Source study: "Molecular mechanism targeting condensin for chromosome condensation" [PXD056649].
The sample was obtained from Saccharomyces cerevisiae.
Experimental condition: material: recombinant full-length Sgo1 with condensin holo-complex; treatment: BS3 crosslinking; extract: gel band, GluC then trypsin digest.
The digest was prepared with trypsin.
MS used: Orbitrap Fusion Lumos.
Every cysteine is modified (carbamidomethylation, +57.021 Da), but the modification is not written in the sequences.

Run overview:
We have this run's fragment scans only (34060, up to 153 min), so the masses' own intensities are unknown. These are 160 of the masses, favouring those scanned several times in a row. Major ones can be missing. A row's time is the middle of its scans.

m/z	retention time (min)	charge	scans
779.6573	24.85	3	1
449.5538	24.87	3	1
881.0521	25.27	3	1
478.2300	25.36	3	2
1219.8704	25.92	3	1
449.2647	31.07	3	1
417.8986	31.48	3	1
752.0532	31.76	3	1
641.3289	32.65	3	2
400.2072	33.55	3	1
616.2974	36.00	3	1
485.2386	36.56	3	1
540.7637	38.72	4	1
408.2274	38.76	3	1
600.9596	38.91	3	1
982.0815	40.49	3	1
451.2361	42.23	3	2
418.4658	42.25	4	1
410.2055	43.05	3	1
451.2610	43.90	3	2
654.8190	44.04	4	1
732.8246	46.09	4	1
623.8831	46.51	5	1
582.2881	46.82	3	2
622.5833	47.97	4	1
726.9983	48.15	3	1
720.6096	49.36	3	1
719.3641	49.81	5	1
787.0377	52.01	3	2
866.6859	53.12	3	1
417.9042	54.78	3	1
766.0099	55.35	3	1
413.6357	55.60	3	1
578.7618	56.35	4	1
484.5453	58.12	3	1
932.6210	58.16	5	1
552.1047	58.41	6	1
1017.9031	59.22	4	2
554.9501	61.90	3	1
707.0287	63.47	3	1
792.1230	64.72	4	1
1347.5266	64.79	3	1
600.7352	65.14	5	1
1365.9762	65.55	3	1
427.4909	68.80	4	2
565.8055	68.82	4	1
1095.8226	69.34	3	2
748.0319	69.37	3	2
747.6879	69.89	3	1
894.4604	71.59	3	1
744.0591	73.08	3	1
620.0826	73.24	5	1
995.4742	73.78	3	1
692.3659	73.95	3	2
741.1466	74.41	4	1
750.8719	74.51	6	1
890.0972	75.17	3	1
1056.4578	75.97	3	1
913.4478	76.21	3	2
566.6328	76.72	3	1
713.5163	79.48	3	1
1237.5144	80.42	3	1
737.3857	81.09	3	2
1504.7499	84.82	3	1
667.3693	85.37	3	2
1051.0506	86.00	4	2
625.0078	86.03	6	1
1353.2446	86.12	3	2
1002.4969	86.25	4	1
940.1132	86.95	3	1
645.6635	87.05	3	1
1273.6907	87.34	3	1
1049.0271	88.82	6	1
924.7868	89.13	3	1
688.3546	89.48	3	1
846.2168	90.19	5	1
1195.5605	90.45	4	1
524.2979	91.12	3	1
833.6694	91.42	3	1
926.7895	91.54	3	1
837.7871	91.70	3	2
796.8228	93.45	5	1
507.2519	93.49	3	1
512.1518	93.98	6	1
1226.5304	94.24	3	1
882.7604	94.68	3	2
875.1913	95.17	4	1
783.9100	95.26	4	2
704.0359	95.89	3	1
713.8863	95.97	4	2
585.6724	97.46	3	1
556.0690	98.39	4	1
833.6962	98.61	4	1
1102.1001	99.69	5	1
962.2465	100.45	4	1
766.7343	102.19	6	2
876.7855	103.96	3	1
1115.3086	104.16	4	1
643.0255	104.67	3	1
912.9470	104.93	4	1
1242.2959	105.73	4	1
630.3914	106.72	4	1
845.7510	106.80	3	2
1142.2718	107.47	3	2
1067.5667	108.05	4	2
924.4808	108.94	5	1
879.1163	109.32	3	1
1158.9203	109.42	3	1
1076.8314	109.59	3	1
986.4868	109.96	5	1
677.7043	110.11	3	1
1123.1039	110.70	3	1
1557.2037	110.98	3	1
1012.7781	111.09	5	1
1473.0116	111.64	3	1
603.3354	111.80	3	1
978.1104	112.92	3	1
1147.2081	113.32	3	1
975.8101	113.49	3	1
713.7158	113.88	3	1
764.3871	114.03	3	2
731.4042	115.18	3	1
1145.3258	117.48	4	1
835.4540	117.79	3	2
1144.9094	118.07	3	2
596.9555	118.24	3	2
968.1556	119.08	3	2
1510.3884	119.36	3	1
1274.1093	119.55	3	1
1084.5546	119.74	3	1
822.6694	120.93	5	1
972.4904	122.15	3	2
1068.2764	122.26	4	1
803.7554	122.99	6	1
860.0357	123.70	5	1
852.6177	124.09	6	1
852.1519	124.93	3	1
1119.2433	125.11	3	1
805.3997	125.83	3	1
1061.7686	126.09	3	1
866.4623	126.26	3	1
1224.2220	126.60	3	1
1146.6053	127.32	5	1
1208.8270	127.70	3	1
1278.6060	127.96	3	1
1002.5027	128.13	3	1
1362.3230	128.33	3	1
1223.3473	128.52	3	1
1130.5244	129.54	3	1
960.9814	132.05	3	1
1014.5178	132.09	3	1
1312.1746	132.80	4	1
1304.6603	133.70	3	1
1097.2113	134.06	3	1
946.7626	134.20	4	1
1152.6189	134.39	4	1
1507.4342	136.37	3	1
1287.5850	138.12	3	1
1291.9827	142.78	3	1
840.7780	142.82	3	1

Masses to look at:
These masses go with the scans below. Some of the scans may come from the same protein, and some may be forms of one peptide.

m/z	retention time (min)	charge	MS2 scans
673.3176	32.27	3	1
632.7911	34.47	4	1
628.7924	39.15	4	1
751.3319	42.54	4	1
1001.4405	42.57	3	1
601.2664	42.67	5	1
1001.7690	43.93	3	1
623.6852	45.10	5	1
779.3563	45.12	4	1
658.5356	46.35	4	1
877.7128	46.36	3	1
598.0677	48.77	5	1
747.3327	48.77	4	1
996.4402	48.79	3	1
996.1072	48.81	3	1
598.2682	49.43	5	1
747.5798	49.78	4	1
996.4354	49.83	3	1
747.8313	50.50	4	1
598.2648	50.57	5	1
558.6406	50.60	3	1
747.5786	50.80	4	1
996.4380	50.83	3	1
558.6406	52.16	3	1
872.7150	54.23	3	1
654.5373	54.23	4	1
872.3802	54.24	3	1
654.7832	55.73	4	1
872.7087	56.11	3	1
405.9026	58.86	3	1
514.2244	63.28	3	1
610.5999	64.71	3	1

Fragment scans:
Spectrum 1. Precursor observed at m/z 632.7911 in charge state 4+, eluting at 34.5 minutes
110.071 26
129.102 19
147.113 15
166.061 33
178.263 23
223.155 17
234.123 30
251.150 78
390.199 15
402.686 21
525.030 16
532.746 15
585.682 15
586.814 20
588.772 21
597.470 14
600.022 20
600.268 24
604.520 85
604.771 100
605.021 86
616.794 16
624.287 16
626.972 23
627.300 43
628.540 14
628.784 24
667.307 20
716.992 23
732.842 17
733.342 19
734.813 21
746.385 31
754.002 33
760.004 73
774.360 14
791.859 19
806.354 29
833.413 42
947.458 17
Labelled peaks: 110.071 Imm-H, 129.102 y1-H2O, 147.113 y1, 223.155 a2, 251.150 b2, 390.199 y3, 402.686 b7^2, 532.746 b9^2, 604.520 y21^4, 604.771 y21^4 M+1, 605.021 y21^4 M+2, 616.794 p-CH4SO^4, 628.540 p-NH3^4, 667.307 b6, 716.992 y19^3, 732.842 y13^2, 733.342 y13^2 M+1, 746.385 y6, 760.004 y20^3, 774.360 y14-CH4SO^2, 806.354 y14^2, 833.413 y7, 947.458 y8
Call: IHEDTAHLM(ox)TTSNNNSNNKNEK
Certainty: 99%
Source protein: Shugoshin (SGO1, Q08490)

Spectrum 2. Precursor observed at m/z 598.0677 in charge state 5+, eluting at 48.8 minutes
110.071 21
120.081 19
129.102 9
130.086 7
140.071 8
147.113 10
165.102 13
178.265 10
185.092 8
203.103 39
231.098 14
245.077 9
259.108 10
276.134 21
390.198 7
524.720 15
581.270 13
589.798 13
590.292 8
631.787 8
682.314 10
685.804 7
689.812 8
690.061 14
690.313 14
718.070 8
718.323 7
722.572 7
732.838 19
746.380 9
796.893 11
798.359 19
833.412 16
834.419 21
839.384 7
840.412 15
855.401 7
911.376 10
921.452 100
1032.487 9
Compared with scan 1, the neutral mass is about 458.17 Da heavier. Shared peaks include that scan's y1, y3, y6, y7 and y13^2.
Labelled peaks: 110.071 Imm-H, 129.102 y1-H2O, 130.086 y1-NH3, 147.113 y1, 203.103 a2, 231.098 b2, 390.198 y3, 631.787 y11^2, 682.314 y12^2, 732.838 y13^2, 746.380 y6, 798.359 y14^2, 833.412 y7
Call: TEDEIHEDTAHLMTTSNNNSNNKNEK
Certainty: 90%
Source protein: Shugoshin (SGO1, Q08490)

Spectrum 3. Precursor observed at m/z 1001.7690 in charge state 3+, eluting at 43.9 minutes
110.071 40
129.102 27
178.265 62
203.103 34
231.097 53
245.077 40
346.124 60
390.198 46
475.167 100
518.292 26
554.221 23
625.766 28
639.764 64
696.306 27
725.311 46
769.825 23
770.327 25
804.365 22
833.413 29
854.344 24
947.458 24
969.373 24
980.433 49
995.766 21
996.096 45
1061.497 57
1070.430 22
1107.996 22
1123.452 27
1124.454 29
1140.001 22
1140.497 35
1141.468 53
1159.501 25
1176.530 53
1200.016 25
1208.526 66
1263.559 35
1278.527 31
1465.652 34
Compared with scan 2, this peptide measures about 16.98 Da heavier. The peaks in common include that scan's b2, y3 and y7.
Labelled peaks: 110.071 Imm-H, 129.102 y1-H2O, 203.103 a2, 231.097 b2, 245.077 int ED, 346.124 b3, 390.198 y3, 475.167 b4, 518.292 y4, 639.764 b11^2, 696.306 b12^2, 725.311 b6, 769.825 b13^2, 770.327 b13^2 M+1, 833.413 y7, 854.344 b7, 947.458 y8, 969.373 b8, 980.433 p-CH4SO^3, 995.766 p-H2O^3, 996.096 p-NH3^3, 1061.497 y9, 1070.430 b9, 1107.996 y20-CH4SO^2, 1123.452 b10-H2O, 1124.454 b10-H2O M+1, 1140.001 y20^2, 1140.497 y20^2 M+1, 1141.468 b10, 1159.501 y10-NH3, 1176.530 y10, 1200.016 y21-NH3^2, 1208.526 y21^2, 1263.559 y11, 1278.527 b11, 1465.652 y13
Call: TEDEIHEDTAHLM(ox)TTSN(deam)NNSNNKNEK
Certainty: 85%
Alternatives: TEDEIHEDTAHLM(ox)TTSNN(deam)NSNNKNEK, 10%
Localization is not certain.
Source protein: Shugoshin (SGO1, Q08490)

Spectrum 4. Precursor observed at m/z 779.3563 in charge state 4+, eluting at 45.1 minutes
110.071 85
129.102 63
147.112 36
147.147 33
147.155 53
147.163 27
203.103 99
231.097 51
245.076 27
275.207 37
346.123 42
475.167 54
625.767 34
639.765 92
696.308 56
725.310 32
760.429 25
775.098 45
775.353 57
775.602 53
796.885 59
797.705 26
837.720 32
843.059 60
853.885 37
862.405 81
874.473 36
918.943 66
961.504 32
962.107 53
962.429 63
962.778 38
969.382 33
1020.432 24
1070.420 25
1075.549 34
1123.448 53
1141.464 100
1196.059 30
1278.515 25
Against scan 2, the neutral mass is about 128.09 Da heavier. Shared peaks include that scan's b2 and y1. Shifted by that mass, divided by the ion's charge: that scan's y6 to 874.473 (y7 here), y7 to 961.504 (y8 here), y13^2 to 796.885 (y14^2 here), y14^2 to 862.405 (y15^2 here).
Labelled peaks: 110.071 Imm-H, 129.102 y1-H2O, 147.112 y1, 203.103 a2, 231.097 b2, 245.076 int ED, 275.207 y2, 346.123 b3, 475.167 b4, 639.765 b11^2, 696.308 b12^2, 725.310 b6, 760.429 y6, 775.098 p-NH3^4, 775.353 p-NH3^4 M+1, 775.602 p-NH3^4 M+2, 796.885 y14^2, 843.059 y22^3, 862.405 y15^2, 874.473 y7, 918.943 y16^2, 961.504 y8, 962.107 y25^3, 969.382 b8, 1020.432 b18^2, 1070.420 b9, 1075.549 y9, 1123.448 b10-H2O, 1141.464 b10, 1278.515 b11
Call: TEDEIHEDTAHLMTTSNNNSNNKNEKK
Certainty: 99%
Source protein: Shugoshin (SGO1, Q08490)

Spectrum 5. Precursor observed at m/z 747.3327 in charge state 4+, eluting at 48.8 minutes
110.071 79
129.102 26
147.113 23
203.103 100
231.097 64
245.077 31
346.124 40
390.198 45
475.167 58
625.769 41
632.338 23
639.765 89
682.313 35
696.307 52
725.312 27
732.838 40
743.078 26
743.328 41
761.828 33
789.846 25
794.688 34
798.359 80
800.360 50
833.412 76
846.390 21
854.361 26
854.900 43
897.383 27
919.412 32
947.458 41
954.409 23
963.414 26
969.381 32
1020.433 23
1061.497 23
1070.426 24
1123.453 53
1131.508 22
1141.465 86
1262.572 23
The same neutral mass as scan 2, in a different charge state and at about the same time. Recurring here: that scan's b2, y1, y3, y7, y12^2, y13^2 and y14^2.
Labelled peaks: 110.071 Imm-H, 129.102 y1-H2O, 147.113 y1, 203.103 a2, 231.097 b2, 245.077 int ED, 346.124 b3, 390.198 y3, 475.167 b4, 632.338 y5, 639.765 b11^2, 682.313 y12^2, 696.307 b12^2, 725.312 b6, 732.838 y13^2, 743.078 p-NH3^4, 743.328 p-NH3^4 M+1, 761.828 b13^2, 789.846 y14-NH3^2, 798.359 y14^2, 800.360 y21^3, 833.412 y7, 846.390 y15-NH3^2, 854.361 b7, 854.900 y15^2, 897.383 b16-H2O^2, 919.412 y24^3, 947.458 y8, 954.409 b17-H2O^2, 963.414 b17^2, 969.381 b8, 1020.433 b18^2, 1061.497 y9, 1070.426 b9, 1123.453 b10-H2O, 1131.508 y20^2, 1141.465 b10, 1262.572 y11
Call: TEDEIHEDTAHLMTTSNNNSNNKNEK
Certainty: 99%
Source protein: Shugoshin (SGO1, Q08490)

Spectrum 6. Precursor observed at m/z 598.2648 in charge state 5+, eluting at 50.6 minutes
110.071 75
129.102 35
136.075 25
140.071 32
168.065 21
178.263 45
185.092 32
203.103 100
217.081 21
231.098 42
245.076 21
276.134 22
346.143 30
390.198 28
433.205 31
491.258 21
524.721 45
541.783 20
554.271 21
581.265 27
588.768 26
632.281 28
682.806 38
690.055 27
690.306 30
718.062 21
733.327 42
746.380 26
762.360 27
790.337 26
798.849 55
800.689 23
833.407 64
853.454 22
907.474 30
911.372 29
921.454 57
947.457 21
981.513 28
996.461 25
Labelled peaks: 110.071 Imm-H, 129.102 y1-H2O, 203.103 a2, 217.081 int DT, 231.098 b2, 245.076 int ED, 390.198 y3, 588.768 y10^2, 632.281 y11^2, 682.806 y12^2, 733.327 y13^2, 746.380 y6, 790.337 y14-NH3^2, 798.849 y14^2, 800.689 y21^3, 833.407 y7, 947.457 y8
Call: TEDEIHEDTAHLMTTSNN(deam)NSNNKNEK
Certainty: 45%
Alternatives: TEDEIHEDTAHLMTTSN(deam)NNSNNKNEK, 35%; TEDEIHEDTAHLMTTSNNN(deam)SNNKNEK, 10%
Localization is not certain.
Source protein: Shugoshin (SGO1, Q08490)

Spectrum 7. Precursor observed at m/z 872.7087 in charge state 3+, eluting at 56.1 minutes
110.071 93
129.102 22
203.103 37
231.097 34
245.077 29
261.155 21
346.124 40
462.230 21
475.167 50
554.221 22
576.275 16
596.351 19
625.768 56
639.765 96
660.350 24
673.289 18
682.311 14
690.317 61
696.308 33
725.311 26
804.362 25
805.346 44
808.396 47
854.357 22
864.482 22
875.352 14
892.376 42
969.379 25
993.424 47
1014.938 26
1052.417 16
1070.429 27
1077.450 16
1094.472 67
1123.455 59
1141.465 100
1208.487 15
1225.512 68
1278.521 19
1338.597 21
Relative to scan 5, the neutral mass is about 370.20 Da lighter. Shared peaks include scan 5's b4, b6, b7, b8, b9, b10, b11^2 and b12^2. Shifted by that mass: scan 5's y11 to 892.376 (y8 here).
Labelled peaks: 110.071 Imm-H, 129.102 y1-H2O, 203.103 a2, 231.097 b2, 245.077 int ED, 261.155 y2, 346.124 b3, 462.230 y4, 475.167 b4, 576.275 y5, 639.765 b11^2, 673.289 y6-NH3, 690.317 y6, 696.308 b12^2, 725.311 b6, 805.346 y7, 854.357 b7, 875.352 y8-NH3, 892.376 y8, 969.379 b8, 993.424 y9, 1014.938 y18^2, 1052.417 b9-H2O, 1070.429 b9, 1077.450 y10-NH3, 1094.472 y10, 1123.455 b10-H2O, 1141.465 b10, 1208.487 y11-NH3, 1225.512 y11, 1278.521 b11, 1338.597 y12
Call: TEDEIHEDTAHLMTTSN(deam)NNSNNK
Certainty: 90%
Source protein: Shugoshin (SGO1, Q08490)

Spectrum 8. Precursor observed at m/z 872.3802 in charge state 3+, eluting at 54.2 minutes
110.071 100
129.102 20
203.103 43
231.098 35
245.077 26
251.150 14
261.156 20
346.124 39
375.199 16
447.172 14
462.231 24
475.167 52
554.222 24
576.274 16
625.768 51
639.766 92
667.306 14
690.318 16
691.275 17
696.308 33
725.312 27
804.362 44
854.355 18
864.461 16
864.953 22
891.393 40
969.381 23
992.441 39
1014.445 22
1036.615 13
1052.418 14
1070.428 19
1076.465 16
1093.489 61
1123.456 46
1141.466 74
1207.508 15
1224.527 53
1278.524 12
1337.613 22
Relative to scan 7, this peptide measures about 0.99 Da lighter. Shared peaks include scan 7's b10, b11, b11^2, b12^2, y2, y4, y5 and y6. Shifted by that mass: scan 7's y7 to 804.362, y8 to 891.393, y9 to 992.441, y10 to 1093.489, y11 to 1224.527.
Labelled peaks: 110.071 Imm-H, 129.102 y1-H2O, 203.103 a2, 231.098 b2, 245.077 int ED, 251.150 int IH, 261.156 y2, 346.124 b3, 375.199 y3, 447.172 a4, 462.231 y4, 475.167 b4, 576.274 y5, 639.766 b11^2, 690.318 y6, 696.308 b12^2, 725.312 b6, 804.362 y7, 854.355 b7, 891.393 y8, 969.381 b8, 992.441 y9, 1014.445 y18^2, 1052.418 b9-H2O, 1070.428 b9, 1076.465 y10-NH3, 1093.489 y10, 1123.456 b10-H2O, 1141.466 b10, 1207.508 y11-NH3, 1224.527 y11, 1278.524 b11, 1337.613 y12
Call: TEDEIHEDTAHLMTTSNNNSNNK
Certainty: 99%
Source protein: Shugoshin (SGO1, Q08490)

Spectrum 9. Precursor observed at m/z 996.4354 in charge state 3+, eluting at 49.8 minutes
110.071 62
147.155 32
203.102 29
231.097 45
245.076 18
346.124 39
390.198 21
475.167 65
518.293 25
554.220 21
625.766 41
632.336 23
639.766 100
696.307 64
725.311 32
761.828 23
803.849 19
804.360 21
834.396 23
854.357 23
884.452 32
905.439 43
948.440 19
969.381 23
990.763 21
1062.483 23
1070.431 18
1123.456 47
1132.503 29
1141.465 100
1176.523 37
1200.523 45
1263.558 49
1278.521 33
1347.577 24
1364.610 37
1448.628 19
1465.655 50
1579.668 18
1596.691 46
Relative to scan 2, this peptide measures about 0.98 Da heavier. Recurring here: that scan's b2 and y3. Shifted by that mass: scan 2's y7 to 834.396.
Labelled peaks: 110.071 Imm-H, 203.102 a2, 231.097 b2, 245.076 int ED, 346.124 b3, 390.198 y3, 475.167 b4, 518.293 y4, 632.336 y5, 639.766 b11^2, 696.307 b12^2, 725.311 b6, 761.828 b13^2, 834.396 y7, 854.357 b7, 948.440 y8, 969.381 b8, 990.763 p-NH3^3, 1062.483 y9, 1070.431 b9, 1123.456 b10-H2O, 1141.465 b10, 1176.523 y10, 1200.523 y21^2, 1263.558 y11, 1278.521 b11, 1347.577 y12-NH3, 1364.610 y12, 1448.628 y13-NH3, 1465.655 y13, 1579.668 y14-NH3, 1596.691 y14
Call: TEDEIHEDTAHLMTTSNNNSN(deam)NKNEK
Certainty: 85%
Alternatives: TEDEIHEDTAHLMTTSNNNSNN(deam)KNEK, 10%
Localization is not certain.
Source protein: Shugoshin (SGO1, Q08490)

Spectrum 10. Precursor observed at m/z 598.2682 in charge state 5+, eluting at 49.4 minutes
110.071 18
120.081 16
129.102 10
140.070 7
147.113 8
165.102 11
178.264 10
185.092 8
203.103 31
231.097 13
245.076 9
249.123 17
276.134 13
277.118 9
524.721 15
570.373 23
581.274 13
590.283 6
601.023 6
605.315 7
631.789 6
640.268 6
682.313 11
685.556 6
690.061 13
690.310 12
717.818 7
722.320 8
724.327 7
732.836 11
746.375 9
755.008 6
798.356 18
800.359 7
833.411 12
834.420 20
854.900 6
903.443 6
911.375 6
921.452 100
Labelled peaks: 110.071 Imm-H, 129.102 y1-H2O, 147.113 y1, 203.103 a2, 231.097 b2, 631.789 y11^2, 682.313 y12^2, 724.327 y13-NH3^2, 732.836 y13^2, 746.375 y6, 798.356 y14^2, 800.359 y21^3, 833.411 y7, 834.420 y7 M+1, 854.900 y15^2
Call: TEDEIHEDTAHLMTTSNNNSNNKNEK picked at isotope +1
Certainty: 90%
Source protein: Shugoshin (SGO1, Q08490)

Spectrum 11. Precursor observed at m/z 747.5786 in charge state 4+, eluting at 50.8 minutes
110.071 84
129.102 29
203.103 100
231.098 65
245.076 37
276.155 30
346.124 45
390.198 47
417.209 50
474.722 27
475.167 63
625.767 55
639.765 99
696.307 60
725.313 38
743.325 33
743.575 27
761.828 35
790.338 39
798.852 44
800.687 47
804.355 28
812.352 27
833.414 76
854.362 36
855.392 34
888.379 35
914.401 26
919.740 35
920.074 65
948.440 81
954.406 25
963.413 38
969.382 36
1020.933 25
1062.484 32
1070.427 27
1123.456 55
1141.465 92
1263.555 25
Same neutral mass as scan 9, at another charge. A modification may sit on another residue here, which would move the fragments between the two sites. The peaks in common include scan 9's b10, b11^2, b12^2, b13^2, y3, y8, y9 and y11.
Labelled peaks: 110.071 Imm-H, 129.102 y1-H2O, 203.103 a2, 231.098 b2, 245.076 int ED, 276.155 y2, 346.124 b3, 390.198 y3, 417.209 y7^2, 474.722 y8^2, 475.167 b4, 639.765 b11^2, 696.307 b12^2, 725.313 b6, 743.325 p-NH3^4, 743.575 p-NH3^4 M+1, 761.828 b13^2, 790.338 y14-NH3^2, 798.852 y14^2, 800.687 y21^3, 812.352 b14^2, 833.414 y7, 855.392 y15^2, 919.740 y24^3, 920.074 y24^3 M+1, 948.440 y8, 954.406 b17-H2O^2, 963.413 b17^2, 969.382 b8, 1062.484 y9, 1070.427 b9, 1123.456 b10-H2O, 1141.465 b10, 1263.555 y11
Call: TEDEIHEDTAHLMTTSNNN(deam)SNNKNEK
Certainty: 85%
Source protein: Shugoshin (SGO1, Q08490)

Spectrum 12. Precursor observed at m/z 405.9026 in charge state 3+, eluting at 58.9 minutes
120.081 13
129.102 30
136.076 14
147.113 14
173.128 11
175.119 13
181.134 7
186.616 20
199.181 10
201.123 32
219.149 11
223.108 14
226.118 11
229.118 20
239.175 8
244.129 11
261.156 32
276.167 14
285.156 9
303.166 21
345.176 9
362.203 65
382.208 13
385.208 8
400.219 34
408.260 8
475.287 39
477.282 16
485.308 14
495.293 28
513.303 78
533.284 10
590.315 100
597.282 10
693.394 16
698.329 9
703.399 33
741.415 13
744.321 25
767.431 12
Labelled peaks: 129.102 y1-H2O, 147.113 y1, 201.123 int LD-CO, 229.118 int LD, 244.129 y2-NH3, 261.156 y2, 285.156 b3-H2O, 303.166 b3, 345.176 y3-NH3, 362.203 y3, 382.208 b4-H2O, 385.208 int SSPL, 400.219 b4, 475.287 y4, 485.308 a5, 495.293 b5-H2O, 513.303 b5, 590.315 y5, 703.399 y6, 741.415 b7
Call: KSSPLLDITNK
Certainty: 99%
Source protein: Shugoshin (SGO1, Q08490)

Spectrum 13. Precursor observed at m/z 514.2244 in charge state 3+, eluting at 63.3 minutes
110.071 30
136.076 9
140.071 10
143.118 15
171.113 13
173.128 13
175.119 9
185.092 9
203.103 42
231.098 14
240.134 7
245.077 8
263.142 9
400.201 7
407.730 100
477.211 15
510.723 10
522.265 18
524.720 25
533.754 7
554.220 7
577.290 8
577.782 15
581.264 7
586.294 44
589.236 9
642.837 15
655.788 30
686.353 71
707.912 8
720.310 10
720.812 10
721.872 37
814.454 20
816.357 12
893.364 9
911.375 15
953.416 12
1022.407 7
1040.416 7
Against scan 8, this peptide measures about 1074.47 Da lighter. Shared peaks include scan 8's b2. Moved by the same mass, divided by the ion's charge: that scan's y12 to 263.142 (y2 here), y18^2 to 477.211 (y8^2 here).
Labelled peaks: 110.071 Imm-H, 203.103 a2, 231.098 b2, 263.142 y2, 400.201 y3, 477.211 y8^2, 533.754 y9^2, 655.788 y11^2, 720.310 y12^2, 720.812 y12^2 M+1, 816.357 y7, 953.416 y8
Call: TEDEIHEDTAHLM
Certainty: 99%
Source protein: Shugoshin (SGO1, Q08490)

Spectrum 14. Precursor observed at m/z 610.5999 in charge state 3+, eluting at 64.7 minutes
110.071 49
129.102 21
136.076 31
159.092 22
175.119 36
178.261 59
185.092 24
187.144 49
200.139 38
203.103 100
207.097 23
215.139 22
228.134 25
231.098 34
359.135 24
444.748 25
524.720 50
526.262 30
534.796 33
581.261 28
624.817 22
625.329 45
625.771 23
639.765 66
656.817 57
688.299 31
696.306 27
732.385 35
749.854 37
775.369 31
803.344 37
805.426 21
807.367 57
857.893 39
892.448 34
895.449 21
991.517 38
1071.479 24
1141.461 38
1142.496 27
Against scan 8, this peptide measures about 785.34 Da lighter. Shared peaks include scan 8's b2, b10, b11^2 and b12^2. Shifted by that mass: scan 8's y9 to 207.097 (y2 here).
Labelled peaks: 110.071 Imm-H, 203.103 a2, 207.097 y2, 231.098 b2, 639.765 b11^2, 696.306 b12^2, 803.344 b14-H2O^2, 1141.461 b10
Call: TEDEIHEDTAHLMTTS
Certainty: 80%
Source protein: Shugoshin (SGO1, Q08490), if the peptide is right

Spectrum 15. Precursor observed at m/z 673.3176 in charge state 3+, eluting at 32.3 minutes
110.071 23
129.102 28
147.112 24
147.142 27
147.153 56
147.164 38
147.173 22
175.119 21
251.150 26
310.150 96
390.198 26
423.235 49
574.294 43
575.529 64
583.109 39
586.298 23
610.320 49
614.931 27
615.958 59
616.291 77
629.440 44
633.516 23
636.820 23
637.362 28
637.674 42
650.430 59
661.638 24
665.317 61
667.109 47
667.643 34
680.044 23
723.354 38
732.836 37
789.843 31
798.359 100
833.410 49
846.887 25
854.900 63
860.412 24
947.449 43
Against scan 5, this peptide measures about 968.37 Da lighter. Recurring here: that scan's y1, y3, y7, y8, y13^2, y14^2 and y15^2.
Labelled peaks: 110.071 Imm-H, 129.102 y1-H2O, 147.112 y1, 310.150 b3, 390.198 y3, 423.235 b4, 615.958 y16^3, 616.291 y16^3 M+1, 667.643 p-NH3^3, 732.836 y13^2, 789.843 y14-NH3^2, 798.359 y14^2, 833.410 y7, 854.900 y15^2, 947.449 y8
Call: TAHLMTTSNNNSNNKNEK
Certainty: 90%
Source protein: Shugoshin (SGO1, Q08490)

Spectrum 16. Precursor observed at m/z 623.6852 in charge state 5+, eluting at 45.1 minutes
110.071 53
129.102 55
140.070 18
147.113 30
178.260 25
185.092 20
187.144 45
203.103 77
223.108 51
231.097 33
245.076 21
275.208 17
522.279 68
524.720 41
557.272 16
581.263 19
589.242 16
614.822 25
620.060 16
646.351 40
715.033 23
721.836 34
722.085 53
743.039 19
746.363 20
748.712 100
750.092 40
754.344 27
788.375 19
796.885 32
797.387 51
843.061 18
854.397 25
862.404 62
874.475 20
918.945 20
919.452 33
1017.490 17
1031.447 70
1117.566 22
The same neutral mass as scan 4, at another charge and at about the same time. Shared peaks include scan 4's b2, y1, y2, y7, y14^2, y15^2, y16^2 and y22^3.
Labelled peaks: 110.071 Imm-H, 129.102 y1-H2O, 147.113 y1, 203.103 a2, 231.097 b2, 275.208 y2, 746.363 y13^2, 788.375 y14-NH3^2, 796.885 y14^2, 797.387 y14^2 M+1, 843.061 y22^3, 862.404 y15^2, 874.475 y7, 918.945 y16^2, 919.452 y16^2 M+1
Call: TEDEIHEDTAHLMTTSNNNSNNKNEKK
Certainty: 90%
Source protein: Shugoshin (SGO1, Q08490)

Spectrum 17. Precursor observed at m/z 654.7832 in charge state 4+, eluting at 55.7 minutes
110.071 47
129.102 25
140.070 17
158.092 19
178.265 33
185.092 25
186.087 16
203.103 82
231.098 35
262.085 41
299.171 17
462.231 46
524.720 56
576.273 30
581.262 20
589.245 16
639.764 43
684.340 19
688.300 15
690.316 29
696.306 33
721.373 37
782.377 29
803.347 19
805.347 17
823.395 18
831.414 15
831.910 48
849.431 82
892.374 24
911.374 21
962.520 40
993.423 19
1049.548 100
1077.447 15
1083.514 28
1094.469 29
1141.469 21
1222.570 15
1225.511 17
The same neutral mass as scan 7, at another charge and at about the same time. Recurring here: scan 7's y4, y5, y6, y7, y8, y9, y10 and y11.
Labelled peaks: 110.071 Imm-H, 129.102 y1-H2O, 203.103 a2, 231.098 b2, 462.231 y4, 576.273 y5, 639.764 b11^2, 690.316 y6, 696.306 b12^2, 803.347 b14-H2O^2, 805.347 y7, 892.374 y8, 993.423 y9, 1077.447 y10-NH3, 1094.469 y10, 1141.469 b10, 1225.511 y11
Call: TEDEIHEDTAHLMTTSN(deam)NNSNNK
Certainty: 90%
Alternatives: TEDEIHEDTAHLMTTSNN(deam)NSNNK, 5%
Localization is not certain.
Source protein: Shugoshin (SGO1, Q08490)

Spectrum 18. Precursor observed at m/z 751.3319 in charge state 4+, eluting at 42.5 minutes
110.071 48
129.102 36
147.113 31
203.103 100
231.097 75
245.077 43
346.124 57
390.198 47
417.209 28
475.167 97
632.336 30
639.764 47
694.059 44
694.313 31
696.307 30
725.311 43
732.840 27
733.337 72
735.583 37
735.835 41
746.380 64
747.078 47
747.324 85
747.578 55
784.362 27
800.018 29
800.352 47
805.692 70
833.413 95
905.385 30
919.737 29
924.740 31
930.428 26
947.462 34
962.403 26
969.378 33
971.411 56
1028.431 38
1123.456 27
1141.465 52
Compared with scan 3, this peptide measures about 0.99 Da lighter. The peaks in common include that scan's b6, b8, b10, b11^2, b12^2, y3, y7 and y8.
Labelled peaks: 110.071 Imm-H, 129.102 y1-H2O, 147.113 y1, 203.103 a2, 231.097 b2, 245.077 int ED, 346.124 b3, 390.198 y3, 417.209 y7^2, 475.167 b4, 632.336 y5, 639.764 b11^2, 696.307 b12^2, 725.311 b6, 732.840 y13^2, 746.380 y6, 747.078 p-NH3^4, 747.324 p-NH3^4 M+1, 747.578 p-NH3^4 M+2, 805.692 y21^3, 833.413 y7, 905.385 b16-H2O^2, 924.740 y24^3, 930.428 y8-NH3, 947.462 y8, 962.403 b17-H2O^2, 969.378 b8, 971.411 b17^2, 1028.431 b18^2, 1123.456 b10-H2O, 1141.465 b10
Call: TEDEIHEDTAHLM(ox)TTSNNNSNNKNEK
Certainty: 99%
Source protein: Shugoshin (SGO1, Q08490)

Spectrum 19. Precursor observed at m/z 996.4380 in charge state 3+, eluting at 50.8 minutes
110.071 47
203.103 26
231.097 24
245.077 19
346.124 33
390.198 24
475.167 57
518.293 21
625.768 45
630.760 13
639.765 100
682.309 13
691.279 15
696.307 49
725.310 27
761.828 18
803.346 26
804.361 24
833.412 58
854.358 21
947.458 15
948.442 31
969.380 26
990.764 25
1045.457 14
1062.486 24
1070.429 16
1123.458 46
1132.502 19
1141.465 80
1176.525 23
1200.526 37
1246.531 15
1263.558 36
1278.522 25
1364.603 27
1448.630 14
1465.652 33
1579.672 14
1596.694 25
The same neutral mass as scan 11, in a different charge state and at about the same time. The peaks in common include scan 11's b11^2, b12^2, b13^2, y3, y7, y8, y9 and y11.
Labelled peaks: 110.071 Imm-H, 203.103 a2, 231.097 b2, 245.077 int ED, 346.124 b3, 390.198 y3, 475.167 b4, 518.293 y4, 630.760 b11-H2O^2, 639.765 b11^2, 696.307 b12^2, 725.310 b6, 761.828 b13^2, 803.346 b14-H2O^2, 833.412 y7, 854.358 b7, 948.442 y8, 969.380 b8, 990.764 p-NH3^3, 1045.457 y9-NH3, 1062.486 y9, 1070.429 b9, 1123.458 b10-H2O, 1141.465 b10, 1176.525 y10, 1200.526 y21^2, 1246.531 y11-NH3, 1263.558 y11, 1278.522 b11, 1364.603 y12, 1448.630 y13-NH3, 1465.652 y13, 1579.672 y14-NH3, 1596.694 y14
Call: TEDEIHEDTAHLMTTSNNN(deam)SNNKNEK
Certainty: 75%
Alternatives: TEDEIHEDTAHLMTTSNNNSNN(deam)KNEK, 10%; TEDEIHEDTAHLMTTSNN(deam)NSNNKNEK, 10%
Localization is not certain.
Source protein: Shugoshin (SGO1, Q08490)

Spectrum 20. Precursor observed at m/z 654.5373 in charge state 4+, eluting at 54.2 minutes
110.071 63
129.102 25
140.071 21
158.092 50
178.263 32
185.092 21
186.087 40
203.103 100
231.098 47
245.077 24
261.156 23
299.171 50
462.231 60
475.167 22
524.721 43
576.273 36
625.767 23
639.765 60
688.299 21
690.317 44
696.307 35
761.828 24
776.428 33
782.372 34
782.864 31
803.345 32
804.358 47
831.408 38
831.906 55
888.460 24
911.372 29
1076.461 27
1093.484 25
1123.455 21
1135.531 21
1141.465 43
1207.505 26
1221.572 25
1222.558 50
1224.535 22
Same neutral mass as scan 8, in a different charge state and at about the same time. The peaks in common include that scan's b12^2, y2, y4, y5, y6, y7, y10 and y11.
Labelled peaks: 110.071 Imm-H, 129.102 y1-H2O, 203.103 a2, 231.098 b2, 245.077 int ED, 261.156 y2, 462.231 y4, 475.167 b4, 576.273 y5, 639.765 b11^2, 690.317 y6, 696.307 b12^2, 761.828 b13^2, 803.345 b14-H2O^2, 804.358 y7, 1076.461 y10-NH3, 1093.484 y10, 1123.455 b10-H2O, 1141.465 b10, 1207.505 y11-NH3, 1224.535 y11
Call: TEDEIHEDTAHLMTTSNNNSNNK
Certainty: 99%
Source protein: Shugoshin (SGO1, Q08490)

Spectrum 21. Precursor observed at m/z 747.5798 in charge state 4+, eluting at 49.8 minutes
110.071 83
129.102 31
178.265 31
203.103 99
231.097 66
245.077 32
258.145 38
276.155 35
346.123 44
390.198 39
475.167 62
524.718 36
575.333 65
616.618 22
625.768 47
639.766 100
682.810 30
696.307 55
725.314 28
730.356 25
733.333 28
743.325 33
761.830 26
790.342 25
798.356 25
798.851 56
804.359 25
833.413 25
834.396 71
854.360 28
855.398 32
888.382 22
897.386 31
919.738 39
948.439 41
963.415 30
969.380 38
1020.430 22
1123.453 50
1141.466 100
Labelled peaks: 110.071 Imm-H, 129.102 y1-H2O, 203.103 a2, 231.097 b2, 245.077 int ED, 258.145 y2-H2O, 276.155 y2, 346.123 b3, 390.198 y3, 475.167 b4, 639.766 b11^2, 682.810 y12^2, 696.307 b12^2, 725.314 b6, 733.333 y13^2, 743.325 p-NH3^4, 761.830 b13^2, 790.342 y14-NH3^2, 798.851 y14^2, 833.413 y7, 854.360 b7, 855.398 y15^2, 897.386 b16-H2O^2, 919.738 y24^3, 948.439 y8, 963.415 b17^2, 969.380 b8, 1020.430 b18^2, 1123.453 b10-H2O, 1141.466 b10
Call: TEDEIHEDTAHLMTTSNNN(deam)SNNKNEK
Certainty: 40%
Alternatives: TEDEIHEDTAHLMTTSNNNSNN(deam)KNEK, 25%; TEDEIHEDTAHLMTTSNNNSN(deam)NKNEK, 20%; TEDEIHEDTAHLMTTSNNNSNNKN(deam)EK, 10%
Localization is not certain.
Source protein: Shugoshin (SGO1, Q08490)

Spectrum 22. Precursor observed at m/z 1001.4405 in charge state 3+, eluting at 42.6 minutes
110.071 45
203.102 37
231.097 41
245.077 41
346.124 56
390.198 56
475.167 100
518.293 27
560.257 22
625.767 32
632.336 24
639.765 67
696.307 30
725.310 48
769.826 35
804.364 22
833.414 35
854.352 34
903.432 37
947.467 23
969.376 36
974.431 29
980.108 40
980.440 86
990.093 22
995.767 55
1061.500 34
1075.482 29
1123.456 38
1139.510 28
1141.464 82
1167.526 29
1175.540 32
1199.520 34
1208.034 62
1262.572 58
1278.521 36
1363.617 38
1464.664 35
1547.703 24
Same neutral mass as scan 18, in a different charge state and at about the same time. Recurring here: scan 18's b6, b8, b10, b11^2, b12^2, y3, y5 and y7.
Labelled peaks: 110.071 Imm-H, 203.102 a2, 231.097 b2, 245.077 int ED, 346.124 b3, 390.198 y3, 475.167 b4, 518.293 y4, 632.336 y5, 639.765 b11^2, 696.307 b12^2, 725.310 b6, 769.826 b13^2, 833.414 y7, 854.352 b7, 969.376 b8, 980.108 p-CH4SO^3, 980.440 p-CH4SO^3 M+1, 995.767 p-NH3^3, 1061.500 y9, 1123.456 b10-H2O, 1139.510 y20^2, 1141.464 b10, 1175.540 y10, 1199.520 y21-NH3^2, 1208.034 y21^2, 1262.572 y11, 1278.521 b11, 1363.617 y12, 1464.664 y13, 1547.703 y14-CH4SO
Call: TEDEIHEDTAHLM(ox)TTSNNNSNNKNEK
Certainty: 99%
Source protein: Shugoshin (SGO1, Q08490)

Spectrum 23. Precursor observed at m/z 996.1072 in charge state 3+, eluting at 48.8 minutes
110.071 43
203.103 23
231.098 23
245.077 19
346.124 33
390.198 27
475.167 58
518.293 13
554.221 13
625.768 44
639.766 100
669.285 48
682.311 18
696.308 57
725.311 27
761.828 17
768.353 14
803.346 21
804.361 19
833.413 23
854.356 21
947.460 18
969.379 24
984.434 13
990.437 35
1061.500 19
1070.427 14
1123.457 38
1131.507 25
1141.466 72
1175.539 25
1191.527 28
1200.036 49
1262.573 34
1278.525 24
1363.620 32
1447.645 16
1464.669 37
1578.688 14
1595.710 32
The same neutral mass as scan 5, at another charge and at about the same time. Shared peaks include scan 5's b13^2, y3, y7, y8, y9, y11, y12^2 and y20^2.
Labelled peaks: 110.071 Imm-H, 203.103 a2, 231.098 b2, 245.077 int ED, 346.124 b3, 390.198 y3, 475.167 b4, 518.293 y4, 639.766 b11^2, 682.311 y12^2, 696.308 b12^2, 725.311 b6, 761.828 b13^2, 803.346 b14-H2O^2, 833.413 y7, 854.356 b7, 947.460 y8, 969.379 b8, 990.437 p-NH3^3, 1061.500 y9, 1070.427 b9, 1123.457 b10-H2O, 1131.507 y20^2, 1141.466 b10, 1175.539 y10, 1191.527 y21-NH3^2, 1200.036 y21^2, 1262.573 y11, 1278.525 b11, 1363.620 y12, 1447.645 y13-NH3, 1464.669 y13, 1578.688 y14-NH3, 1595.710 y14
Call: TEDEIHEDTAHLMTTSNNNSNNKNEK
Certainty: 99%
Source protein: Shugoshin (SGO1, Q08490)

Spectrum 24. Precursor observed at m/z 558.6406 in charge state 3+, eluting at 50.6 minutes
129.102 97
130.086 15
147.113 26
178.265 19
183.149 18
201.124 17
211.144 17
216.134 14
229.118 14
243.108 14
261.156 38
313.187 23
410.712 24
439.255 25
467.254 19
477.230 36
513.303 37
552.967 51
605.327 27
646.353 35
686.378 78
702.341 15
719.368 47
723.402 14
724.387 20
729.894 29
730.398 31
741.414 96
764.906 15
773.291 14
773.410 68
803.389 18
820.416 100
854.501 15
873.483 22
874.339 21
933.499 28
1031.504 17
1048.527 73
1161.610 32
Relative to scan 12, the neutral mass is about 458.21 Da heavier. Shared peaks include scan 12's b5, b7, y1 and y2. Moved by the same mass: that scan's y3 to 820.416 (y7 here), y4 to 933.499 (y8 here), y5 to 1048.527 (y9 here), y6 to 1161.610 (y10 here).
Labelled peaks: 129.102 y1-H2O, 130.086 y1-NH3, 147.113 y1, 183.149 int PL-CO, 201.124 int LD-CO, 211.144 int PL, 216.134 b2, 229.118 int LD, 261.156 y2, 410.712 y7^2, 439.255 int PLLD, 467.254 y8^2, 477.230 y4, 513.303 b5, 552.967 p-NH3^3, 605.327 y5, 686.378 y12^2, 702.341 y6-NH3, 719.368 y6, 723.402 b7-H2O, 724.387 b7-NH3, 729.894 y13^2, 730.398 y13^2 M+1, 741.414 b7, 773.410 y14^2, 803.389 y7-NH3, 820.416 y7, 854.501 b8, 933.499 y8, 1031.504 y9-NH3, 1048.527 y9, 1161.610 y10
Call: KSSPLLDITNKSENK
Certainty: 99%
Source protein: Shugoshin (SGO1, Q08490)

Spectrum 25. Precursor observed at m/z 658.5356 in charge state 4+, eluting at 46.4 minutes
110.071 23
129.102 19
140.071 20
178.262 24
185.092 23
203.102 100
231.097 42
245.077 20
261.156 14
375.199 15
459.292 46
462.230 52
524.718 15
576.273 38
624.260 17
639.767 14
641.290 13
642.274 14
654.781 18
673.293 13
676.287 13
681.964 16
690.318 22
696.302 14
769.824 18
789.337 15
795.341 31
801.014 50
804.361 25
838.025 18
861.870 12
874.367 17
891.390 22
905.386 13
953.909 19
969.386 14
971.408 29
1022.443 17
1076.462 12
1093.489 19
Relative to scan 20, this peptide measures about 15.99 Da heavier. The peaks in common include scan 20's b11^2, b12^2, y2, y4, y5, y6, y7 and y10. Shifted by that mass, divided by the ion's charge: scan 20's b13^2 to 769.824.
Labelled peaks: 110.071 Imm-H, 129.102 y1-H2O, 203.102 a2, 231.097 b2, 245.077 int ED, 261.156 y2, 375.199 y3, 462.230 y4, 576.273 y5, 639.767 b11^2, 673.293 y6-NH3, 681.964 y18^3, 690.318 y6, 696.302 b12^2, 769.824 b13^2, 801.014 y21^3, 804.361 y7, 861.870 b15-H2O^2, 874.367 y8-NH3, 891.390 y8, 905.386 b16-H2O^2, 953.909 y17^2, 969.386 b8, 971.408 b17^2, 1022.443 y18^2, 1076.462 y10-NH3, 1093.489 y10
Call: TEDEIHEDTAHLM(ox)TTSNNNSNNK
Certainty: 99%
Source protein: Shugoshin (SGO1, Q08490)

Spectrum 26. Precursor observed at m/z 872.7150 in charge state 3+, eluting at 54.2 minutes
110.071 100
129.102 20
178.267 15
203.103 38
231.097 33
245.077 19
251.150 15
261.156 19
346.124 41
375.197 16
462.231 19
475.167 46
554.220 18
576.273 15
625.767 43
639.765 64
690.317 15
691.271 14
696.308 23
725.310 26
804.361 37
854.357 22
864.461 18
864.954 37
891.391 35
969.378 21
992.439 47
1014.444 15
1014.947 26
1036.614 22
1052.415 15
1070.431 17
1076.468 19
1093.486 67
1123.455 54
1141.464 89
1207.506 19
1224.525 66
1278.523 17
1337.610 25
Labelled peaks: 110.071 Imm-H, 129.102 y1-H2O, 203.103 a2, 231.097 b2, 245.077 int ED, 251.150 int IH, 261.156 y2, 346.124 b3, 375.197 y3, 462.231 y4, 475.167 b4, 576.273 y5, 639.765 b11^2, 690.317 y6, 696.308 b12^2, 725.310 b6, 804.361 y7, 854.357 b7, 891.391 y8, 969.378 b8, 992.439 y9, 1014.444 y18^2, 1014.947 y18^2 M+1, 1052.415 b9-H2O, 1070.431 b9, 1076.468 y10-NH3, 1093.486 y10, 1123.455 b10-H2O, 1141.464 b10, 1207.506 y11-NH3, 1224.525 y11, 1278.523 b11, 1337.610 y12
Call: TEDEIHEDTAHLMTTSNNNSNNK picked at isotope +1
Certainty: 99%
Source protein: Shugoshin (SGO1, Q08490)

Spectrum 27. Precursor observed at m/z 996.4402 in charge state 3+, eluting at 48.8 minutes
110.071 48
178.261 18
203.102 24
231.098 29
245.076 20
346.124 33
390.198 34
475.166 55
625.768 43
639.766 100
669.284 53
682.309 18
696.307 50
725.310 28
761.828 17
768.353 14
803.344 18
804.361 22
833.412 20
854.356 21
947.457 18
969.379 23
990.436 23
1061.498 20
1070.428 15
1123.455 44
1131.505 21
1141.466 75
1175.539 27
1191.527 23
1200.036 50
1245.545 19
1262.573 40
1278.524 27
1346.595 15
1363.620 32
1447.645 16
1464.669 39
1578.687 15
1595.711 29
Labelled peaks: 110.071 Imm-H, 203.102 a2, 231.098 b2, 245.076 int ED, 346.124 b3, 390.198 y3, 475.166 b4, 639.766 b11^2, 682.309 y12^2, 696.307 b12^2, 725.310 b6, 761.828 b13^2, 803.344 b14-H2O^2, 833.412 y7, 854.356 b7, 947.457 y8, 969.379 b8, 990.436 p-NH3^3, 1061.498 y9, 1070.428 b9, 1123.455 b10-H2O, 1131.505 y20^2, 1141.466 b10, 1175.539 y10, 1191.527 y21-NH3^2, 1200.036 y21^2, 1245.545 y11-NH3, 1262.573 y11, 1278.524 b11, 1346.595 y12-NH3, 1363.620 y12, 1447.645 y13-NH3, 1464.669 y13, 1578.687 y14-NH3, 1595.711 y14
Call: TEDEIHEDTAHLMTTSNNNSNNKNEK picked at isotope +1
Certainty: 99%
Source protein: Shugoshin (SGO1, Q08490)

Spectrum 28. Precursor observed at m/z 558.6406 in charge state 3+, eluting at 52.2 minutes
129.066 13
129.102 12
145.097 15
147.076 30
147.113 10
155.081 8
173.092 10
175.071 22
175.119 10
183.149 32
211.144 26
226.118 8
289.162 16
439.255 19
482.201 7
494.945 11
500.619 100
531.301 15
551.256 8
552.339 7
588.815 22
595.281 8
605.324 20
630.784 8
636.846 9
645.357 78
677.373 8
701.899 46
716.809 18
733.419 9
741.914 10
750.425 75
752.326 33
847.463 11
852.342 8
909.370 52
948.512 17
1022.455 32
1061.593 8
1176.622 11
Labelled peaks: 129.102 y1-H2O, 147.076 a2, 147.113 y1, 175.071 b2, 183.149 int PL-CO, 211.144 int PL, 439.255 int PLLD, 500.619 y13^3, 531.301 y9^2, 552.339 int PLLDI, 588.815 y10^2, 605.324 y5, 636.846 y11-NH3^2, 645.357 y11^2, 701.899 y12^2, 733.419 y6, 741.914 y13-NH3^2, 750.425 y13^2, 847.463 y7, 948.512 y8, 1061.593 y9, 1176.622 y10
Call: SSPLLDITNKSENKK
Certainty: 99%
Source protein: Shugoshin (SGO1, Q08490)

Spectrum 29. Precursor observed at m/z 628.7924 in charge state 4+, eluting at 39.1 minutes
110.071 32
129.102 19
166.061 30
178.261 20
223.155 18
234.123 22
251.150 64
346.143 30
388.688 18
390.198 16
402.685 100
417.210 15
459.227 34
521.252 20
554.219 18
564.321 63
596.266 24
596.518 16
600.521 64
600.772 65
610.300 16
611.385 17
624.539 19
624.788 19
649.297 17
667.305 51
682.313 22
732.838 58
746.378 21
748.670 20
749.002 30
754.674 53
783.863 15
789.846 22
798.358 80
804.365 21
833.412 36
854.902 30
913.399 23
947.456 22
Relative to scan 1, this peptide measures about 15.99 Da lighter. Shared peaks include scan 1's b2, b6, b7^2, y3, y6, y7, y8 and y13^2. Shifted by that mass, divided by the ion's charge: scan 1's y14^2 to 798.358, y20^3 to 754.674, y21^4 to 600.521.
Labelled peaks: 110.071 Imm-H, 129.102 y1-H2O, 223.155 a2, 251.150 b2, 390.198 y3, 402.685 b7^2, 417.210 y7^2, 459.227 b8^2, 596.266 b5, 600.521 y21^4, 600.772 y21^4 M+1, 624.539 p-NH3^4, 624.788 p-NH3^4 M+1, 649.297 b6-H2O, 667.305 b6, 682.313 y12^2, 732.838 y13^2, 746.378 y6, 754.674 y20^3, 789.846 y14-NH3^2, 798.358 y14^2, 804.365 b7, 833.412 y7, 854.902 y15^2, 947.456 y8
Call: IHEDTAHLMTTSNNNSNNKNEK
Certainty: 99%
Source protein: Shugoshin (SGO1, Q08490)

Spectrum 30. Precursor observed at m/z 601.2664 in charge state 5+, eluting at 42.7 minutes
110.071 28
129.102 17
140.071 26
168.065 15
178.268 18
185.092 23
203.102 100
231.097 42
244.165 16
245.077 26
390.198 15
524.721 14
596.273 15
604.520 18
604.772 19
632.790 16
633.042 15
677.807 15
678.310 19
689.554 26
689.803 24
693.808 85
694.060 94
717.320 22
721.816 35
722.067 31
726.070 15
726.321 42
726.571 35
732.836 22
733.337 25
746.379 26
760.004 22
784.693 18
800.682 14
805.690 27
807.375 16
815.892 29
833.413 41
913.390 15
The same neutral mass as scan 18, in a different charge state and at about the same time. The peaks in common include that scan's b2, y3, y6, y7, y13^2 and y21^3.
Labelled peaks: 110.071 Imm-H, 129.102 y1-H2O, 203.102 a2, 231.097 b2, 390.198 y3, 732.836 y13^2, 733.337 y13^2 M+1, 746.379 y6, 760.004 y20^3, 805.690 y21^3, 833.413 y7
Call: TEDEIHEDTAHLM(ox)TTSNNNSNNKNEK
Certainty: 90%
Source protein: Shugoshin (SGO1, Q08490)

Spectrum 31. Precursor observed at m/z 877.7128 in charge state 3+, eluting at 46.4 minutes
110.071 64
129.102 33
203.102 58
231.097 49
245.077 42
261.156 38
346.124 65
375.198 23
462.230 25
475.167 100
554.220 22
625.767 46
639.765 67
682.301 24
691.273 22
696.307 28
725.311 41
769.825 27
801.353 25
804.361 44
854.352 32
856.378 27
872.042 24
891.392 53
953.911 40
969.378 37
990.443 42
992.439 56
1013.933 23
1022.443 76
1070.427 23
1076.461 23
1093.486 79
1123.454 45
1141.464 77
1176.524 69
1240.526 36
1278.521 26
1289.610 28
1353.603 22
Same neutral mass as scan 25, at another charge and at about the same time. Recurring here: scan 25's y2, y3, y4, y7, y8, y10, y17^2 and y18^2.
Labelled peaks: 110.071 Imm-H, 129.102 y1-H2O, 203.102 a2, 231.097 b2, 245.077 int ED, 261.156 y2, 346.124 b3, 375.198 y3, 462.230 y4, 475.167 b4, 639.765 b11^2, 696.307 b12^2, 725.311 b6, 769.825 b13^2, 804.361 y7, 854.352 b7, 856.378 p-CH4SO^3, 872.042 p-NH3^3, 891.392 y8, 953.911 y17^2, 969.378 b8, 990.443 y18-CH4SO^2, 992.439 y9, 1013.933 y18-NH3^2, 1022.443 y18^2, 1070.427 b9, 1076.461 y10-NH3, 1093.486 y10, 1123.454 b10-H2O, 1141.464 b10, 1176.524 y11-CH4SO, 1240.526 y11, 1278.521 b11, 1289.610 y12-CH4SO, 1353.603 y12
Call: TEDEIHEDTAHLM(ox)TTSNNNSNNK
Certainty: 99%
Source protein: Shugoshin (SGO1, Q08490)

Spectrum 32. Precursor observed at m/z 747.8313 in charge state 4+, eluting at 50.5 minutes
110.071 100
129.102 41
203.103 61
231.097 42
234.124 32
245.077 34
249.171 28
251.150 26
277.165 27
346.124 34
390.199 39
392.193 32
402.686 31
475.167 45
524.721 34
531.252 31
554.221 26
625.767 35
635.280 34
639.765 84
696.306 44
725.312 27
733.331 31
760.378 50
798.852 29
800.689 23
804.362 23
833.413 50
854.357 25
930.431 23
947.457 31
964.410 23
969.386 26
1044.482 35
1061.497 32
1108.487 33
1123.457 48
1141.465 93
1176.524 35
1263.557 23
Labelled peaks: 110.071 Imm-H, 129.102 y1-H2O, 203.103 a2, 231.097 b2, 245.077 int ED, 251.150 int IH, 346.124 b3, 390.199 y3, 475.167 b4, 531.252 y9^2, 639.765 b11^2, 696.306 b12^2, 725.312 b6, 733.331 y13^2, 798.852 y14^2, 800.689 y21^3, 833.413 y7, 854.357 b7, 930.431 y8-NH3, 947.457 y8, 969.386 b8, 1061.497 y9, 1123.457 b10-H2O, 1141.465 b10, 1176.524 y10, 1263.557 y11
Call: TEDEIHEDTAHLMTTSN(deam)NNSNNKNEK picked at isotope +1
Certainty: 90%
Source protein: Shugoshin (SGO1, Q08490)

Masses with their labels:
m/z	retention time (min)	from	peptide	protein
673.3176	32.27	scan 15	TAHLMTTSNNNSNNKNEK	SGO1
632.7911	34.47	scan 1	IHEDTAHLM(ox)TTSNNNSNNKNEK	SGO1
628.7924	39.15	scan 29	IHEDTAHLMTTSNNNSNNKNEK	SGO1
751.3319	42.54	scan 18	TEDEIHEDTAHLM(ox)TTSNNNSNNKNEK	SGO1
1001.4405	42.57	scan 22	TEDEIHEDTAHLM(ox)TTSNNNSNNKNEK	SGO1
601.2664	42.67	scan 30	TEDEIHEDTAHLM(ox)TTSNNNSNNKNEK	SGO1
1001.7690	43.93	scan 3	TEDEIHEDTAHLM(ox)TTSN(deam)NNSNNKNEK (site uncertain)	SGO1
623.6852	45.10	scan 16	TEDEIHEDTAHLMTTSNNNSNNKNEKK	SGO1
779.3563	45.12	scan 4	TEDEIHEDTAHLMTTSNNNSNNKNEKK	SGO1
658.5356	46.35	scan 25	TEDEIHEDTAHLM(ox)TTSNNNSNNK	SGO1
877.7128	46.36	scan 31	TEDEIHEDTAHLM(ox)TTSNNNSNNK	SGO1
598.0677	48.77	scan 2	TEDEIHEDTAHLMTTSNNNSNNKNEK	SGO1
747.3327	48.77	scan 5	TEDEIHEDTAHLMTTSNNNSNNKNEK	SGO1
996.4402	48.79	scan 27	TEDEIHEDTAHLMTTSNNNSNNKNEK picked at isotope +1	SGO1
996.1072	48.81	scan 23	TEDEIHEDTAHLMTTSNNNSNNKNEK	SGO1
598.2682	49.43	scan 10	TEDEIHEDTAHLMTTSNNNSNNKNEK picked at isotope +1	SGO1
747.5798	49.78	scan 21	TEDEIHEDTAHLMTTSNNN(deam)SNNKNEK (site uncertain)	SGO1
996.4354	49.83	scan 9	TEDEIHEDTAHLMTTSNNNSN(deam)NKNEK (site uncertain)	SGO1
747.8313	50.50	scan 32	TEDEIHEDTAHLMTTSN(deam)NNSNNKNEK picked at isotope +1	SGO1
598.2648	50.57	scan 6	TEDEIHEDTAHLMTTSNN(deam)NSNNKNEK (site uncertain)	SGO1
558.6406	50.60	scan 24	KSSPLLDITNKSENK	SGO1
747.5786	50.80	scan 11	TEDEIHEDTAHLMTTSNNN(deam)SNNKNEK	SGO1
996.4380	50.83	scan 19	TEDEIHEDTAHLMTTSNNN(deam)SNNKNEK (site uncertain)	SGO1
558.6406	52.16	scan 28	SSPLLDITNKSENKK	SGO1
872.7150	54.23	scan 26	TEDEIHEDTAHLMTTSNNNSNNK picked at isotope +1	SGO1
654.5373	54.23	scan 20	TEDEIHEDTAHLMTTSNNNSNNK	SGO1
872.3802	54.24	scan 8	TEDEIHEDTAHLMTTSNNNSNNK	SGO1
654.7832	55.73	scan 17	TEDEIHEDTAHLMTTSN(deam)NNSNNK (site uncertain)	SGO1
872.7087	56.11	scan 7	TEDEIHEDTAHLMTTSN(deam)NNSNNK	SGO1
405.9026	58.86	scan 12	KSSPLLDITNK	SGO1
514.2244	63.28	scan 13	TEDEIHEDTAHLM	SGO1
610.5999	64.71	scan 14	TEDEIHEDTAHLMTTS (uncertain)	SGO1, if the peptide is right

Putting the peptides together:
- Scans 1, 2, 3, 4, 5, 6, 7, 8, 9, 10, 11, 12, 13, 15, 16, 17, 18, 19, 20, 21, 22, 23, 24, 25, 26, 27, 28, 29, 30, 31 and 32: 9 peptides of Shugoshin (SGO1, Q08490). These scans cover residues 450-476 and 485-500 of its 590 residues. Scan 14 may belong here too.